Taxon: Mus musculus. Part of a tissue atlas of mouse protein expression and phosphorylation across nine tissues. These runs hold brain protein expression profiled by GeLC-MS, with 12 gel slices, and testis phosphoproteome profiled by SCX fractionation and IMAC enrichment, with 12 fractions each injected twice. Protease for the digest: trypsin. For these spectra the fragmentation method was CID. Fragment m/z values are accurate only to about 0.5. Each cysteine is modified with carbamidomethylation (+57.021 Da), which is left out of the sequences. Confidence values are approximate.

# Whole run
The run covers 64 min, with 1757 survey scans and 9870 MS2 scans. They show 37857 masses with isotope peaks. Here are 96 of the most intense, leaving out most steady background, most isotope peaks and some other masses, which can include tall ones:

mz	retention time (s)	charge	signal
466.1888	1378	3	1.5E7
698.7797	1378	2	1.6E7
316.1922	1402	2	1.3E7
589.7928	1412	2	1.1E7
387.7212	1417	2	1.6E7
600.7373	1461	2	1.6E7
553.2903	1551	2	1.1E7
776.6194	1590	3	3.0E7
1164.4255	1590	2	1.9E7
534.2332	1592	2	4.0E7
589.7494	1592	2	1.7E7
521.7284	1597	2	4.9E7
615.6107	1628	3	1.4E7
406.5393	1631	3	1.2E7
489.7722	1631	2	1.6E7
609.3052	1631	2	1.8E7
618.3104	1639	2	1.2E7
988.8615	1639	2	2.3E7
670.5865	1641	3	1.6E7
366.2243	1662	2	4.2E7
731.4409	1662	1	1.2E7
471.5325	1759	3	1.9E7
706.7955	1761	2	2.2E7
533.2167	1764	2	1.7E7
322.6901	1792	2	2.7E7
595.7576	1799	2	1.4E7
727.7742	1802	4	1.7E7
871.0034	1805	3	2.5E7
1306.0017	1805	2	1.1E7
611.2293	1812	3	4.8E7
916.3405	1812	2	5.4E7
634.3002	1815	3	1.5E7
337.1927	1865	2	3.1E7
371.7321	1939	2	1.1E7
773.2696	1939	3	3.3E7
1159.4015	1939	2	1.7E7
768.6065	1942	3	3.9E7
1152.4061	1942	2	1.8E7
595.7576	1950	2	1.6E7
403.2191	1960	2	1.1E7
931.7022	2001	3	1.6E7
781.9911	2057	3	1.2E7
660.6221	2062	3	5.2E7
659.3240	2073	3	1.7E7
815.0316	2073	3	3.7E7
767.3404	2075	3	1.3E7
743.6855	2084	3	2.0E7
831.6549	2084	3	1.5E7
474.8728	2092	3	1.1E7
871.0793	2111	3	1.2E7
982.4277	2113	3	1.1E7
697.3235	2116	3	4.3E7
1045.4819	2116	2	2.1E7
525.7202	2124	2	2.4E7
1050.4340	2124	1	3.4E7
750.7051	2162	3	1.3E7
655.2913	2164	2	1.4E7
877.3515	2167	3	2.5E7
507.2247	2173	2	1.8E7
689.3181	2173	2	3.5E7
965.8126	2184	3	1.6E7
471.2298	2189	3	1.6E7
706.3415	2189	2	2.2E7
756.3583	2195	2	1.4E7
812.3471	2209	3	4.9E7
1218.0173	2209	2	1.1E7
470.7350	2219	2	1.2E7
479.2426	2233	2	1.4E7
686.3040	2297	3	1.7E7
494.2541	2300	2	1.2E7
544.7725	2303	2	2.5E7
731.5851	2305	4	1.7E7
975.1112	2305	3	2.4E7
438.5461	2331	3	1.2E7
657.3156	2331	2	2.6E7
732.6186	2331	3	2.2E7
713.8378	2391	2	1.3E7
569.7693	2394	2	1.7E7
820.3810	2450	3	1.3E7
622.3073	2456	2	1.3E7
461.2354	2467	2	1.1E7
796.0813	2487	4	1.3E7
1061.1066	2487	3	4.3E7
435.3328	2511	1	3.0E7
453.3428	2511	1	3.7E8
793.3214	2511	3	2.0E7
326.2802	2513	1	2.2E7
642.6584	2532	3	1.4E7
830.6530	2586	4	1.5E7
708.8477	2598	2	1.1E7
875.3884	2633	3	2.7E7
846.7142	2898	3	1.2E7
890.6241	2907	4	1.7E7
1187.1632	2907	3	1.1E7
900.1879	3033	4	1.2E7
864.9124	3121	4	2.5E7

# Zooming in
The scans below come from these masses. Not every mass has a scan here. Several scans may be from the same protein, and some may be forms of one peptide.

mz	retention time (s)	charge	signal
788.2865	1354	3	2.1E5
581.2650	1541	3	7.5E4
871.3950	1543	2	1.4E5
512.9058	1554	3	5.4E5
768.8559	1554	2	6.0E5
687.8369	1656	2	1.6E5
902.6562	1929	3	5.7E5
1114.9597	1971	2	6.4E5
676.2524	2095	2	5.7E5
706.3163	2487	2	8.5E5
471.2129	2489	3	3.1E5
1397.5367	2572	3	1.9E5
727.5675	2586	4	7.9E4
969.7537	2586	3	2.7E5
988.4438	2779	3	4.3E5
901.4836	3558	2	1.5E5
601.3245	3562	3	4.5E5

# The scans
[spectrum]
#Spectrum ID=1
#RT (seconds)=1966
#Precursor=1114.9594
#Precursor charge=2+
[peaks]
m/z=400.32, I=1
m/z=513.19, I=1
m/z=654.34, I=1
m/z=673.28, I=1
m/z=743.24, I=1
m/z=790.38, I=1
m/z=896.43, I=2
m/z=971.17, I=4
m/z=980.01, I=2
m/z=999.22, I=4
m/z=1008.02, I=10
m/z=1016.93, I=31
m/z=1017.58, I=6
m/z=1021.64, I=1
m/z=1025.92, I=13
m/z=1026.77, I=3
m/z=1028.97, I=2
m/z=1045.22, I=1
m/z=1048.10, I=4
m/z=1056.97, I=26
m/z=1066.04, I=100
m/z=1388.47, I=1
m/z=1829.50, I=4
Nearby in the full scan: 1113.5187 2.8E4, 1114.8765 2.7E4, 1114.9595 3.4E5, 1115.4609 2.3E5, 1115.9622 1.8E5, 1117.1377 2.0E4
Explained peaks: 513.19 y4+, 999.22 b9+, 1829.50 b15+, 980.01 y16-H3PO4++, 971.17 a9+, 1066.04 precursor-H3PO4++
Putative IDs:
* TAS(ph)ETRSEGS(ph)EYEEIPKR | 35%
* TAS(ph)ET(ph)RSEGSEYEEIPKR | 25%
* TASETRS(ph)EGS(ph)EYEEIPKR | 10%
* TAS(ph)ETRS(ph)EGSEYEEIPKR | 10%
* something unlisted | 20%
Positional isomers that this scan does not fully resolve.
Source protein: Protein PRRC2A (Prrc2a, Q7TSC1), if the peptide is right

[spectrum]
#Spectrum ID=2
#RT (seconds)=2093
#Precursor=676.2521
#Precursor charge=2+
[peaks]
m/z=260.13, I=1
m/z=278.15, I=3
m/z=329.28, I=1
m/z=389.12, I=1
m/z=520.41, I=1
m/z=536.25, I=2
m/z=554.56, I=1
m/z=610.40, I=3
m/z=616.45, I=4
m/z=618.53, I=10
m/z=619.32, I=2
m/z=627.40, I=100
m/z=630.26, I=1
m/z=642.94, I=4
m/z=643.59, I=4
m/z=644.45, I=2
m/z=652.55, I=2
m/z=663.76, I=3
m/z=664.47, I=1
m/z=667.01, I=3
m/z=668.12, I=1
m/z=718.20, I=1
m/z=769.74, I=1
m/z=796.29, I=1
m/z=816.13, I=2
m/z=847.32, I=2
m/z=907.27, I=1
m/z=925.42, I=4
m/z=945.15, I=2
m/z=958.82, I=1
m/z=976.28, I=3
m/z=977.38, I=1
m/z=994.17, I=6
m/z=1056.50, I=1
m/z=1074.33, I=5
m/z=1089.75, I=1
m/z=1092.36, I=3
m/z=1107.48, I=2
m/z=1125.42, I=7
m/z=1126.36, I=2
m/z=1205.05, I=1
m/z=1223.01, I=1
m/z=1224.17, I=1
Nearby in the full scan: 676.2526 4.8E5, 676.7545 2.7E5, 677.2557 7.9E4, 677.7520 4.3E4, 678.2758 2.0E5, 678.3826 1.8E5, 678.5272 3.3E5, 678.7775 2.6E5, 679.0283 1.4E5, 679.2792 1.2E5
Explained peaks: 278.15 y2+ +MK, 536.25 y4+ +EE, 925.42 y7+ +EME, 1092.36 y8+ +S(ph), 816.13 b6+, 1125.42 y9-H3PO4+, 718.20 b6-H3PO4+, 847.32 b7-H3PO4+, 976.28 b8-H3PO4+, 1107.48 b9-H3PO4+, 627.40 precursor-H3PO4++, 977.38 b8-H3PO4+ iso1, 1126.36 y9-H3PO4+ iso1
Putative IDs:
* KMS(ph)EMEEEMK | 99%
Source protein: Protein phosphatase 1 regulatory subunit 12B (Ppp1r12b, Q8BG95)

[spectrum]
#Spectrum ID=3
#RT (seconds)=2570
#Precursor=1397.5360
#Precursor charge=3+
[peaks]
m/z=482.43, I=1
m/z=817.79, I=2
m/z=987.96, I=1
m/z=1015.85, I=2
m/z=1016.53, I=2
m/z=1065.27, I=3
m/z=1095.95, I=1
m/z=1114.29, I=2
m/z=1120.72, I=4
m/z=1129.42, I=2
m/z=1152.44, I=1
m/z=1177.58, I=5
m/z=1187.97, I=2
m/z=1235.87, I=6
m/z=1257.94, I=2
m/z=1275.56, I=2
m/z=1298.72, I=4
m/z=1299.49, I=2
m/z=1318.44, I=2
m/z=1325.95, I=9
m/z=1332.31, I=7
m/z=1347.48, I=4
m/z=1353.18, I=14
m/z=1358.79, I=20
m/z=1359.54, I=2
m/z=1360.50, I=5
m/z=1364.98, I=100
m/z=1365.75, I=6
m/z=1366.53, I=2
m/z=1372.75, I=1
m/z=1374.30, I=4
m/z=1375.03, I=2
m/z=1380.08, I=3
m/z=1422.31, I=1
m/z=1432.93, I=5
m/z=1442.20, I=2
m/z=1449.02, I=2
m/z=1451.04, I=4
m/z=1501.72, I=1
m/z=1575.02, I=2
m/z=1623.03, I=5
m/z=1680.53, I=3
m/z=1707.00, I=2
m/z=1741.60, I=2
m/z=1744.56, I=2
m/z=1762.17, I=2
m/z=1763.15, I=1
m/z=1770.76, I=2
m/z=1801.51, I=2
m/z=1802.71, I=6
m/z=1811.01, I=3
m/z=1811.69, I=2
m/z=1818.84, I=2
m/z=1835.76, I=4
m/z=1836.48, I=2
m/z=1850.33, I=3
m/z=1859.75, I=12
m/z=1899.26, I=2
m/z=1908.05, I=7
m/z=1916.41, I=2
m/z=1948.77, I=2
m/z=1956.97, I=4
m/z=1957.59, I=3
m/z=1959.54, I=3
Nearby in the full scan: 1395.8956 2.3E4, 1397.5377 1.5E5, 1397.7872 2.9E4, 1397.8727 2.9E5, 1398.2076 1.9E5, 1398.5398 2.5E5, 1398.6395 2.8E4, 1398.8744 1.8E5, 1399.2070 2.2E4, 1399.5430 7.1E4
Explained peaks: 1275.56 y10+, 817.79 y13++ +DED, 1801.51 y14+ +S(ph), 1235.87 y19++, 1859.75 y30++, 1835.76 b17+, 1358.79 y34-H2O+++, 1908.05 b33-H3PO4++, 1364.98 precursor-H3PO4+++
Putative IDs:
* VVSSVSSSPHQTMDYDDEET(ph)DS(ph)DEDIRETYGYDMK | 65%
* VVSSVSSSPHQTMDYDDEET(ph)DSDEDIRET(ph)YGYDMK | 10%
* VVSSVSSSPHQTMDYDDEETDS(ph)DEDIRET(ph)YGYDMK | 5%
* something unlisted | 20%
Positional isomers that this scan does not fully resolve.
Source protein: Lysine-specific demethylase 5A (Kdm5a, Q3UXZ9)

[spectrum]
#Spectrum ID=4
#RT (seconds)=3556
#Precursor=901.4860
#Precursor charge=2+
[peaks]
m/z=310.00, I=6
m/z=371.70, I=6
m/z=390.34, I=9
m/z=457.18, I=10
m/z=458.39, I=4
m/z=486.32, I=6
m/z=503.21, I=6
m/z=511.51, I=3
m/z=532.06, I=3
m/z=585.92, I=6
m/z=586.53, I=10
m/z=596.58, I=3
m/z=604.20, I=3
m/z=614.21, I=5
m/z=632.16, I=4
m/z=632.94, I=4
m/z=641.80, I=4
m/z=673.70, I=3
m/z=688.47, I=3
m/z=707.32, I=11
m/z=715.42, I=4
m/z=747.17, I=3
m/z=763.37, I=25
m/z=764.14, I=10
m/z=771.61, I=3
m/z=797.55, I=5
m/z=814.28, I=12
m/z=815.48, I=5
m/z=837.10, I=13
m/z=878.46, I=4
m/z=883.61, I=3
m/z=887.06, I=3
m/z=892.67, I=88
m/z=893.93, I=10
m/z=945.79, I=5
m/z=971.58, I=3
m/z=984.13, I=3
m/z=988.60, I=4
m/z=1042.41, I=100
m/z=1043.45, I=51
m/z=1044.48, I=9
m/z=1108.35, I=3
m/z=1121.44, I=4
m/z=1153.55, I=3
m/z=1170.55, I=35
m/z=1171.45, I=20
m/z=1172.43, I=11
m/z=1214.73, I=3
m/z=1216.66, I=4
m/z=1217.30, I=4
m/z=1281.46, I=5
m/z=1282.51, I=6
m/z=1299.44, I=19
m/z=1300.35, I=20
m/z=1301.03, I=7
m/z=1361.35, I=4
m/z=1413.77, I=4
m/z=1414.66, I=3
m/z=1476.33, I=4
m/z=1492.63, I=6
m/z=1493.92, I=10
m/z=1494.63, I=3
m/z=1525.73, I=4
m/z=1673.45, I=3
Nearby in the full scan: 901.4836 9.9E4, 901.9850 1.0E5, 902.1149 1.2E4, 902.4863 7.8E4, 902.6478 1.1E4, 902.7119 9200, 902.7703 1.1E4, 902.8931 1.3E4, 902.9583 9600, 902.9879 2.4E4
Explained peaks: 310.00 y2+ +YK, 457.18 y3+ +F, 814.28 y6+ +PFL, 1042.41 y8+ +PM, 1170.55 y9+ +K, 585.92 y9++, 1299.44 y10+ +E, 707.32 y11++ +I, 1525.73 y12+ +L, 763.37 y12++, 837.10 y13++ +F, 503.21 b4+, 632.16 b5+ +E, 1492.63 b12+, 1153.55 y9-NH3+, 1281.46 y10-H2O+, 1282.51 y10-NH3+, 614.21 b5-H2O+, 604.20 a5+, 892.67 precursor-H2O++, 1043.45 y8+ iso1, 1171.45 y9+ iso1
Putative IDs:
* EFLIEKPMPFLFYK | 99%
Source protein: Lymphocyte antigen 6K (Ly6k, Q9CWP4)

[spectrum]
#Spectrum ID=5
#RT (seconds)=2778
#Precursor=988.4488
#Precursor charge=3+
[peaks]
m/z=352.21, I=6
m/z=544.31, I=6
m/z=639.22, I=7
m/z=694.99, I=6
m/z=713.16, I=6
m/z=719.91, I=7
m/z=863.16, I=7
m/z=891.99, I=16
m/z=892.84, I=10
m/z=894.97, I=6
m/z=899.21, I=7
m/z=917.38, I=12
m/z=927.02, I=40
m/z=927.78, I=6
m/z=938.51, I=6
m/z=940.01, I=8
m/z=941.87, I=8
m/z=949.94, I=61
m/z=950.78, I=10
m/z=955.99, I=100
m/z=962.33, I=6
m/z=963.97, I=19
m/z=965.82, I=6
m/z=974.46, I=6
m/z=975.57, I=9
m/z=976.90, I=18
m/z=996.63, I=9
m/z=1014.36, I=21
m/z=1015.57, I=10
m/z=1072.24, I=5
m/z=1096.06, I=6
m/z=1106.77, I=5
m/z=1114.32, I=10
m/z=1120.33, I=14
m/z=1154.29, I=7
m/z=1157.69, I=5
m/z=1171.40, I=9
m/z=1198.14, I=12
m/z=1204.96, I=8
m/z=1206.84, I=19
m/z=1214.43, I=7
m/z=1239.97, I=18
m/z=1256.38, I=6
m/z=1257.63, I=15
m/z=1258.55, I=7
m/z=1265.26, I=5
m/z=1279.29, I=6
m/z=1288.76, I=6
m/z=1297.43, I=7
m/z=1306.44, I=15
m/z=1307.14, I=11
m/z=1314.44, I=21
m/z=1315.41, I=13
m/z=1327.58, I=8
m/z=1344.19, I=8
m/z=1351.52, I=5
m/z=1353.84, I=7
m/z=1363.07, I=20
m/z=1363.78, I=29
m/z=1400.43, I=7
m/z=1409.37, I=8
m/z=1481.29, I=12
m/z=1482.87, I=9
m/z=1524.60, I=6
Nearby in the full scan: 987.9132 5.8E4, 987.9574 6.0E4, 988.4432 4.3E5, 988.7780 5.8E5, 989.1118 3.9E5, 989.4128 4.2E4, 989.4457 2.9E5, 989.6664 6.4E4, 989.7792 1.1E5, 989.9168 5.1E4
Explained peaks: 639.22 y5+, 917.38 y7+ +PT(ph), 1014.36 y8+ +P, 1481.29 y12+, 941.87 y16++, 1120.33 y19++ +NED, 1171.40 y20++ +T, 1206.84 y21++ +A, 1306.44 y23++ +SL, 1363.07 y24++ +L, 352.21 b3+ +THL, 1256.38 b12+, 1482.87 b14+ +LL, 891.99 b17++ +GKD, 975.57 b18++ +S(ph), 1327.58 b24++, 1409.37 b25++ +Y, 949.94 y17-H3PO4++, 1157.69 y21-H3PO4++, 1257.63 y23-H3PO4++, 1314.44 y24-H3PO4++, 1351.52 b13-H2O+, 1114.32 b21-H3PO4++, 955.99 precursor-H3PO4+++
Putative IDs:
* THLSLATNEDSSLLGKDS(ph)PPT(ph)PTMYK | 80%
* something unlisted | 20%
Source protein: Palmitoyltransferase ZDHHC5 (Zdhhc5, Q8VDZ4), if the peptide is right

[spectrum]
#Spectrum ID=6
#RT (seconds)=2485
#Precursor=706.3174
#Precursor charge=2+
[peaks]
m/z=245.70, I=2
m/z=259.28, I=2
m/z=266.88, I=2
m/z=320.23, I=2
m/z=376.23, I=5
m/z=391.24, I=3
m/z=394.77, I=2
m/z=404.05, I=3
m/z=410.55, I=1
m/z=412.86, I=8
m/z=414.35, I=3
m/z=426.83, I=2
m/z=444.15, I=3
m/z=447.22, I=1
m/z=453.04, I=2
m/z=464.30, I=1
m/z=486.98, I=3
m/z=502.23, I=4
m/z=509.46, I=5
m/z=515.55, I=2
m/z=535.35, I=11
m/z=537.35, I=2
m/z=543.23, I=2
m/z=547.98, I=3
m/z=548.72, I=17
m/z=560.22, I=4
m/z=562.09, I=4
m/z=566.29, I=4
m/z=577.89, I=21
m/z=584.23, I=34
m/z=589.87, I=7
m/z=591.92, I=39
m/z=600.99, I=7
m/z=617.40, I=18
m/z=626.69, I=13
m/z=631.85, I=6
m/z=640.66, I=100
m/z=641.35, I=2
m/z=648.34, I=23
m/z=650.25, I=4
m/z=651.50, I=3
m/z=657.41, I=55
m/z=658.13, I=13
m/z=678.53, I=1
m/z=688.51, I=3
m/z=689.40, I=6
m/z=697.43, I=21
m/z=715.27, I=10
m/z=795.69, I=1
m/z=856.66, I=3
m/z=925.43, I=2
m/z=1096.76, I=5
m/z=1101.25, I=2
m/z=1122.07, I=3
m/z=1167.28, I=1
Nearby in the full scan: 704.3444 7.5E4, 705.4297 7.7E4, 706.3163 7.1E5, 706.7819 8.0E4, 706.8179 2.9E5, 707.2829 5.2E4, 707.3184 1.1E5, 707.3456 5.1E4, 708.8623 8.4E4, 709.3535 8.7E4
Explained peaks: 925.43 y8+, 320.23 b2+ +YR, 715.27 b5+ +S(ph)ID, 548.72 b8++ +EHD, 584.23 b9++ +A, 640.66 b10++ +I, 502.23 b4-H3PO4+, 617.40 b5-H3PO4+, 535.35 b9-H3PO4++, 591.92 b10-H3PO4++, 657.41 precursor-H3PO4++
Putative IDs:
* YRS(ph)IDEHDAII | 95%
Source protein: Porimin (Tmem123, Q91Z22)

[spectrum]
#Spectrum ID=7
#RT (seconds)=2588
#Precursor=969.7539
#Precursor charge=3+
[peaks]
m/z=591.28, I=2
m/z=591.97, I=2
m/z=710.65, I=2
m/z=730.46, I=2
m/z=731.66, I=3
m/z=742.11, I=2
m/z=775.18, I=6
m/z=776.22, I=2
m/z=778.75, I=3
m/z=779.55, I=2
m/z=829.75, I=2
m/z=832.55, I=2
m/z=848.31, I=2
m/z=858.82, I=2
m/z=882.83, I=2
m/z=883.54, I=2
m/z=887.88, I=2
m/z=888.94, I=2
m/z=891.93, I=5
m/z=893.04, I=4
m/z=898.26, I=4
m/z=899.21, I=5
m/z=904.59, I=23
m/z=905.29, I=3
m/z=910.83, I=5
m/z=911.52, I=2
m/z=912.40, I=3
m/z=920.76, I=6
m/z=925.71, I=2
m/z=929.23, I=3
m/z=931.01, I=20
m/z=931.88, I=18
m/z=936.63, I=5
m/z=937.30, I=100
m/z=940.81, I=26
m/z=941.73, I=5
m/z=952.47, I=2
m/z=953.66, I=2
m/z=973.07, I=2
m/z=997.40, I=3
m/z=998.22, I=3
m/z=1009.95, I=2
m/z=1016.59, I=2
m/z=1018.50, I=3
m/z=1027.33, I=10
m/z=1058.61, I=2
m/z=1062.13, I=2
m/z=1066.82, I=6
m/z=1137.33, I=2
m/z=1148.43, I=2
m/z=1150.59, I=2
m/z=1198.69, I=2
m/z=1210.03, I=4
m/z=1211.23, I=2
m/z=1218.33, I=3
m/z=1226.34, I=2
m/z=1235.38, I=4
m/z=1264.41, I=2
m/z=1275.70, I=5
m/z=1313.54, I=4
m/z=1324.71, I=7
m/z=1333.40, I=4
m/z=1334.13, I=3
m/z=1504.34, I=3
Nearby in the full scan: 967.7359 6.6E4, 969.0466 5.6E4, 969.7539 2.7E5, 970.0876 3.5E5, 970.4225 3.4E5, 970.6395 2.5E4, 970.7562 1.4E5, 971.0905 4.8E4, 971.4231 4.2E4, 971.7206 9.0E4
Explained peaks: 775.18 y8+, 904.59 y9+ +E, 1313.54 y12+ +S(ph)LE, 778.75 y14++ +KD, 940.81 y17++ +PNL, 997.40 y18++ +I, 1027.33 b9+, 891.93 y17-H3PO4++, 888.94 b16-H3PO4++, 953.66 b17-H3PO4++, 937.30 precursor-H3PO4+++, 776.22 y8+ iso1
Putative IDs:
* NKFGS(ph)ADNIPNLKDS(ph)LEEGQVDDGGK | 90%
Source protein: Transmembrane and coiled-coil domains protein 1 (Tmcc1, Q69ZZ6)

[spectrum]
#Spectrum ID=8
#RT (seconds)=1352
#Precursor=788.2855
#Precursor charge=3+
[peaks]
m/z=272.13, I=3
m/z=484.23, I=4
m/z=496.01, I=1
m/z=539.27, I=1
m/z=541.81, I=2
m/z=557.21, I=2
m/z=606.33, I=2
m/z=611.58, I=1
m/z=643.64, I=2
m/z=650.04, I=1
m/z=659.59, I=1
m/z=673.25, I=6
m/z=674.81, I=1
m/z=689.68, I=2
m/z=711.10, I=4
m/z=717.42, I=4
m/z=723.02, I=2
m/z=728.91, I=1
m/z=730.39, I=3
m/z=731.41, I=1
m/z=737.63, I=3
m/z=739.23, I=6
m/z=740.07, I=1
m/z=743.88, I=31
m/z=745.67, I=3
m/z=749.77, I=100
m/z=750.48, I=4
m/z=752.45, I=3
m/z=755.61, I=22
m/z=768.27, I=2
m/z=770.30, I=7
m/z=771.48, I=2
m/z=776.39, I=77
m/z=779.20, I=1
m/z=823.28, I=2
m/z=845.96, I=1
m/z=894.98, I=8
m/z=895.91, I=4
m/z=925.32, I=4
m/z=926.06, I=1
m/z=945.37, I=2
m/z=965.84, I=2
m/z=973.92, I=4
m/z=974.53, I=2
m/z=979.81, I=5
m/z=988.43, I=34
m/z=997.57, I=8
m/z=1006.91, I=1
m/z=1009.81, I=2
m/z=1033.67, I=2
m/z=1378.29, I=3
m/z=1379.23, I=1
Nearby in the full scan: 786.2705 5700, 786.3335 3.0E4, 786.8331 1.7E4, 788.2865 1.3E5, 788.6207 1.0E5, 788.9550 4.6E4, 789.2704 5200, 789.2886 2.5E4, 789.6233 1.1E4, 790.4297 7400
Explained peaks: 272.13 y2+ +PR, 484.23 y8++, 739.23 y12++, 894.98 y15++ +GSS(ph), 945.37 y16++ +T, 973.92 y17++ +G, 673.25 y18+++ +A, 997.57 b19-H3PO4++, 755.61 precursor-H3PO4+++
Putative IDs:
* ESEAGTGSS(ph)EHEDGEREGS(ph)PR | 60%
* ESEAGTGS(ph)SEHEDGEREGS(ph)PR | 35%
Positional isomers that this scan does not fully resolve.
Source protein: DmX-like protein 2 (Dmxl2, Q8BPN8)

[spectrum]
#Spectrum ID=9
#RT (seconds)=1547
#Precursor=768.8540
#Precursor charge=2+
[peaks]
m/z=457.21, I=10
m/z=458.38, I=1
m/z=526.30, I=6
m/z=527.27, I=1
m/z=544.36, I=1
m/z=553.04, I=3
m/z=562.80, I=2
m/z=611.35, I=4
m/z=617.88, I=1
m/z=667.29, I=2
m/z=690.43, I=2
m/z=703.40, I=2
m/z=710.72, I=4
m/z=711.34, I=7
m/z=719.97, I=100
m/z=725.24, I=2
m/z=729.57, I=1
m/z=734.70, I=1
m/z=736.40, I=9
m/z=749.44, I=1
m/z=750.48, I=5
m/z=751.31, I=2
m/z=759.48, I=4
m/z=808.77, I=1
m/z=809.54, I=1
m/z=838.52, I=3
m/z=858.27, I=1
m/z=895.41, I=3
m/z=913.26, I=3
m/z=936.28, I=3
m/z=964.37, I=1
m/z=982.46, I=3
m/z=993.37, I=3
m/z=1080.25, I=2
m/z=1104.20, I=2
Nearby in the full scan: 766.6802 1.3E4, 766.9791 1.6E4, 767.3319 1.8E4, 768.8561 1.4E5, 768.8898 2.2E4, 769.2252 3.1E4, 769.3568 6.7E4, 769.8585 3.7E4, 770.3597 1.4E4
Explained peaks: 457.21 y4+, 936.28 y8+, 993.37 y9+ +G, 611.35 y11++ +VE, 725.24 y13++ +VE, 913.26 b9+, 838.52 y8-H3PO4+, 982.46 b10-H3PO4+, 719.97 precursor-H3PO4++, 458.38 y4+ iso1
Putative IDs:
* SVEVEGPSKS(ph)PQGR | 85%
* something unlisted | 15%
Source protein: ORC ubiquitin ligase 1 (Obi1, Q8K2Y0)

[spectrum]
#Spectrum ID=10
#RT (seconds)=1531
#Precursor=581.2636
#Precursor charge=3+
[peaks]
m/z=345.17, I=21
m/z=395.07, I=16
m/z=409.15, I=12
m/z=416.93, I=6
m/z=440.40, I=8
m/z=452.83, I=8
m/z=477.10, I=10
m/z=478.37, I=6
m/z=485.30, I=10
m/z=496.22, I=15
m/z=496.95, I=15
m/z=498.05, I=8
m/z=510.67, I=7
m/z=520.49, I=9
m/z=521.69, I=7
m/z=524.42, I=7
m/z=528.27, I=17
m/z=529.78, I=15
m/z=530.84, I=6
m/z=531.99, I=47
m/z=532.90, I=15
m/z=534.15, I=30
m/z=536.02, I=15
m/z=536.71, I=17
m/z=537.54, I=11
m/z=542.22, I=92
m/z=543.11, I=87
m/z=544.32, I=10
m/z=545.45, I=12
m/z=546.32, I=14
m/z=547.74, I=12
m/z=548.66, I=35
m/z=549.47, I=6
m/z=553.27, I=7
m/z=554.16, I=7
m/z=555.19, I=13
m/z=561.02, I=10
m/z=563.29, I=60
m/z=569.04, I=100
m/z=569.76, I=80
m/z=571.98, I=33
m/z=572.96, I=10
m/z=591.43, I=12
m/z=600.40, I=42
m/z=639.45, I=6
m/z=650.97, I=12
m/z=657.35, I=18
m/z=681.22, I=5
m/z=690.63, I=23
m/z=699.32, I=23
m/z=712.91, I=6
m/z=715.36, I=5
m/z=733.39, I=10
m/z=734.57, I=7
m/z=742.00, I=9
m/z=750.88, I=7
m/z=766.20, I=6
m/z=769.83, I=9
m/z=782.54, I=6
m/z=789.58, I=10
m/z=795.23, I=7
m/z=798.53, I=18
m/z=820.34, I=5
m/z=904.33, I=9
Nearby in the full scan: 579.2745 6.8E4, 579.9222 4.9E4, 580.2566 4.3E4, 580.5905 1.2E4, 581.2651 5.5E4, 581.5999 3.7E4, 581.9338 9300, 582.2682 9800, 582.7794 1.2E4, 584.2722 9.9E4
Explained peaks: 345.17 y3+ +PTK, 657.35 y6+ +NPT, 904.33 y8+ +SC, 452.83 y8++, 496.22 y9++ +S, 750.88 y14++, 553.27 b5+, 600.40 b11++, 733.39 b7-H2O+, 820.34 b8-H2O+, 534.15 b10-H2O++, 699.32 b13++ or b14-H3PO4++, 798.53 b15++ or y15-H2O++, 548.66 precursor-H3PO4+++
Putative IDs:
* KLGSS(ph)PTSSCNPTPTK | 65%
* KLGS(ph)SPTSSCNPTPTK | 30%
Positional isomers that this scan does not fully resolve.
Source protein: Cytospin-B (Specc1, Q5SXY1)

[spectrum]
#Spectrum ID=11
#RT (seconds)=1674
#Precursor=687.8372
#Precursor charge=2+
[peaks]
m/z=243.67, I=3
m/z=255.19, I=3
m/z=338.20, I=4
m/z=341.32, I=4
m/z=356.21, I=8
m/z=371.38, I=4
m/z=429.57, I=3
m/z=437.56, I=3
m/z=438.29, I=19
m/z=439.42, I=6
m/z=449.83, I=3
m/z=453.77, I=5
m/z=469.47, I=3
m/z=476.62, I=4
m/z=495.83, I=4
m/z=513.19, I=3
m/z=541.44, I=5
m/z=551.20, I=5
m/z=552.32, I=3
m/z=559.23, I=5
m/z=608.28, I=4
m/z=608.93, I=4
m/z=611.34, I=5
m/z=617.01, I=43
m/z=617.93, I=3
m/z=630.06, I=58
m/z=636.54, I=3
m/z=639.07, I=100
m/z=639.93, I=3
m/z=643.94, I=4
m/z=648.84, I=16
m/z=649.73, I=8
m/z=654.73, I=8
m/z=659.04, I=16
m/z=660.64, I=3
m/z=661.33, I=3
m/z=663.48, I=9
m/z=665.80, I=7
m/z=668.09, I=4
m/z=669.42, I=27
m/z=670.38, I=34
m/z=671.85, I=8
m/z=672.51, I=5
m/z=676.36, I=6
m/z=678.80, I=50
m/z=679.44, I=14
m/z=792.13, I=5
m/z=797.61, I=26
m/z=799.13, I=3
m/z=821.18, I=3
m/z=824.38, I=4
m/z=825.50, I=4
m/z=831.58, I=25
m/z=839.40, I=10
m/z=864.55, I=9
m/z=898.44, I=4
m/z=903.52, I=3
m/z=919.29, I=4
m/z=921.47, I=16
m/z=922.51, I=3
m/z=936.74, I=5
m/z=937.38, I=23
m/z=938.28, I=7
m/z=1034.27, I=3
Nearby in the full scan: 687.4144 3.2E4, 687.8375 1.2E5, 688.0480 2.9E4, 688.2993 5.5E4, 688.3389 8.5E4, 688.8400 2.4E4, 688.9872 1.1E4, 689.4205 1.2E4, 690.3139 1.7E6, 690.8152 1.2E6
Explained peaks: 341.32 y3+ +PPK, 438.29 y4+ +P, 921.47 y9+, 608.28 b6+, 937.38 b9+ +SEL, 663.48 y6-NH3+, 903.52 y9-H2O+, 356.21 b4-H3PO4+, 839.40 b9-H3PO4+, 919.29 b9-H2O+, 639.07 precursor-H3PO4++, 678.80 precursor-H2O++, 439.42 y4+ iso1, 922.51 y9+ iso1, 938.28 b9+ iso1
Putative IDs:
* KGTS(ph)PGSELPPPK | 95%
Source protein: Protein PRRC2A (Prrc2a, Q7TSC1)

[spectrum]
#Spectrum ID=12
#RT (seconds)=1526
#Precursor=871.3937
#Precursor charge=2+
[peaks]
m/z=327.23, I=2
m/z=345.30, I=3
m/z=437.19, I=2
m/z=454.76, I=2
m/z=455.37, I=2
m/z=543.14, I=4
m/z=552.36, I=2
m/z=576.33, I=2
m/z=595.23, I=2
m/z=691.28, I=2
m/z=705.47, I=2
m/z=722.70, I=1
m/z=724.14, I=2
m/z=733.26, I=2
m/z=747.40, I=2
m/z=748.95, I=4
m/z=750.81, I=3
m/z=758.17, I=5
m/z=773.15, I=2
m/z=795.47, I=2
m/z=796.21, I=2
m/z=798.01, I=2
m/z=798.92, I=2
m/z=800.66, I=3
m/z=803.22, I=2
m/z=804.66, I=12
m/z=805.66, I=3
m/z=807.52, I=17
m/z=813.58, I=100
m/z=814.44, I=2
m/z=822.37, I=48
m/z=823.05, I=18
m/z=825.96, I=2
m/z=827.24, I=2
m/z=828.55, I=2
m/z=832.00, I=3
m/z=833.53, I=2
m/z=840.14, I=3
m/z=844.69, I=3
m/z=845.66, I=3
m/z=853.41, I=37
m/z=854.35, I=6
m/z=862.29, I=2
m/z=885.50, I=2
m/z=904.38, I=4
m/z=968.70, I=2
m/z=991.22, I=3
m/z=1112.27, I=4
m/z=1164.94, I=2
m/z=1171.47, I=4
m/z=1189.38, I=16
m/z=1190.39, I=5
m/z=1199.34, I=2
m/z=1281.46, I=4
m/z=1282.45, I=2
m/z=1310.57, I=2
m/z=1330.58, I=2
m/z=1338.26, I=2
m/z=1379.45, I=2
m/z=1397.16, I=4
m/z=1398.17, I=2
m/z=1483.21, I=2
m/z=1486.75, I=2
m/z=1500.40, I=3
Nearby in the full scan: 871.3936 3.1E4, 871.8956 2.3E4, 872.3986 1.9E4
Explained peaks: 345.30 y3+ +PTK, 543.14 y5+ +PT, 904.38 y8+ +SCN, 991.22 y9+ +S, 1189.38 y11+ +PT, 1500.40 y14+ +GSS(ph), 750.81 y14++, 807.52 y15++ +L, 1199.34 b11+, 758.17 y15-H3PO4++, 552.36 b6-H3PO4+, 827.24 b9-H3PO4+, 822.37 precursor-H3PO4++, 862.29 precursor-H2O++, 1190.39 y11+ iso1
Putative IDs:
* KLGSS(ph)PTSSCNPTPTK | 85%
* KLGS(ph)SPTSSCNPTPTK | 15%
Positional isomers that this scan does not fully resolve.
Source protein: Cytospin-B (Specc1, Q5SXY1)

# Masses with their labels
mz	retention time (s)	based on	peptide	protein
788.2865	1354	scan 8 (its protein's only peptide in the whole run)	ESEAGTGSS(ph)EHEDGEREGS(ph)PR (site uncertain)	Dmxl2 (rests on one peptide)
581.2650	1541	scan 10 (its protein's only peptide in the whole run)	KLGSS(ph)PTSSCNPTPTK (site uncertain)	Specc1 (rests on one peptide)
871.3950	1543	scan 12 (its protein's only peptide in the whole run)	KLGSS(ph)PTSSCNPTPTK (site uncertain)	Specc1 (rests on one peptide)
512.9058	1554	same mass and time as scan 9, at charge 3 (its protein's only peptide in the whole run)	SVEVEGPSKS(ph)PQGR	Obi1 (rests on one peptide)
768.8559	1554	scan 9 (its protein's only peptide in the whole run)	SVEVEGPSKS(ph)PQGR	Obi1 (rests on one peptide)
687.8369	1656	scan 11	KGTS(ph)PGSELPPPK	Prrc2a
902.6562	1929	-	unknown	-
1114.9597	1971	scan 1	TAS(ph)ETRSEGS(ph)EYEEIPKR (only a guess)	Prrc2a, if the peptide is right
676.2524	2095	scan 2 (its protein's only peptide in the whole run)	KMS(ph)EMEEEMK	Ppp1r12b (rests on one peptide)
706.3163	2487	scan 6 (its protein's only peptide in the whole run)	YRS(ph)IDEHDAII	Tmem123 (rests on one peptide)
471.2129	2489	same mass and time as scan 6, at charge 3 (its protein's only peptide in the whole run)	YRS(ph)IDEHDAII	Tmem123 (rests on one peptide)
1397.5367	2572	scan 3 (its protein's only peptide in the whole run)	VVSSVSSSPHQTMDYDDEET(ph)DS(ph)DEDIRETYGYDMK (site uncertain)	Kdm5a (rests on one peptide)
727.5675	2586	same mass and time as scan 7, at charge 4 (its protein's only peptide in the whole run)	NKFGS(ph)ADNIPNLKDS(ph)LEEGQVDDGGK	Tmcc1 (rests on one peptide)
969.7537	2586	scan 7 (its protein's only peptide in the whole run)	NKFGS(ph)ADNIPNLKDS(ph)LEEGQVDDGGK	Tmcc1 (rests on one peptide)
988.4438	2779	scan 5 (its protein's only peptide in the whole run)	THLSLATNEDSSLLGKDS(ph)PPT(ph)PTMYK (uncertain)	Zdhhc5, if the peptide is right (rests on one peptide)
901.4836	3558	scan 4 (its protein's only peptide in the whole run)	EFLIEKPMPFLFYK	Ly6k (rests on one peptide)
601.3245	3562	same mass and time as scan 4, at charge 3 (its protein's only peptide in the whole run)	EFLIEKPMPFLFYK	Ly6k (rests on one peptide)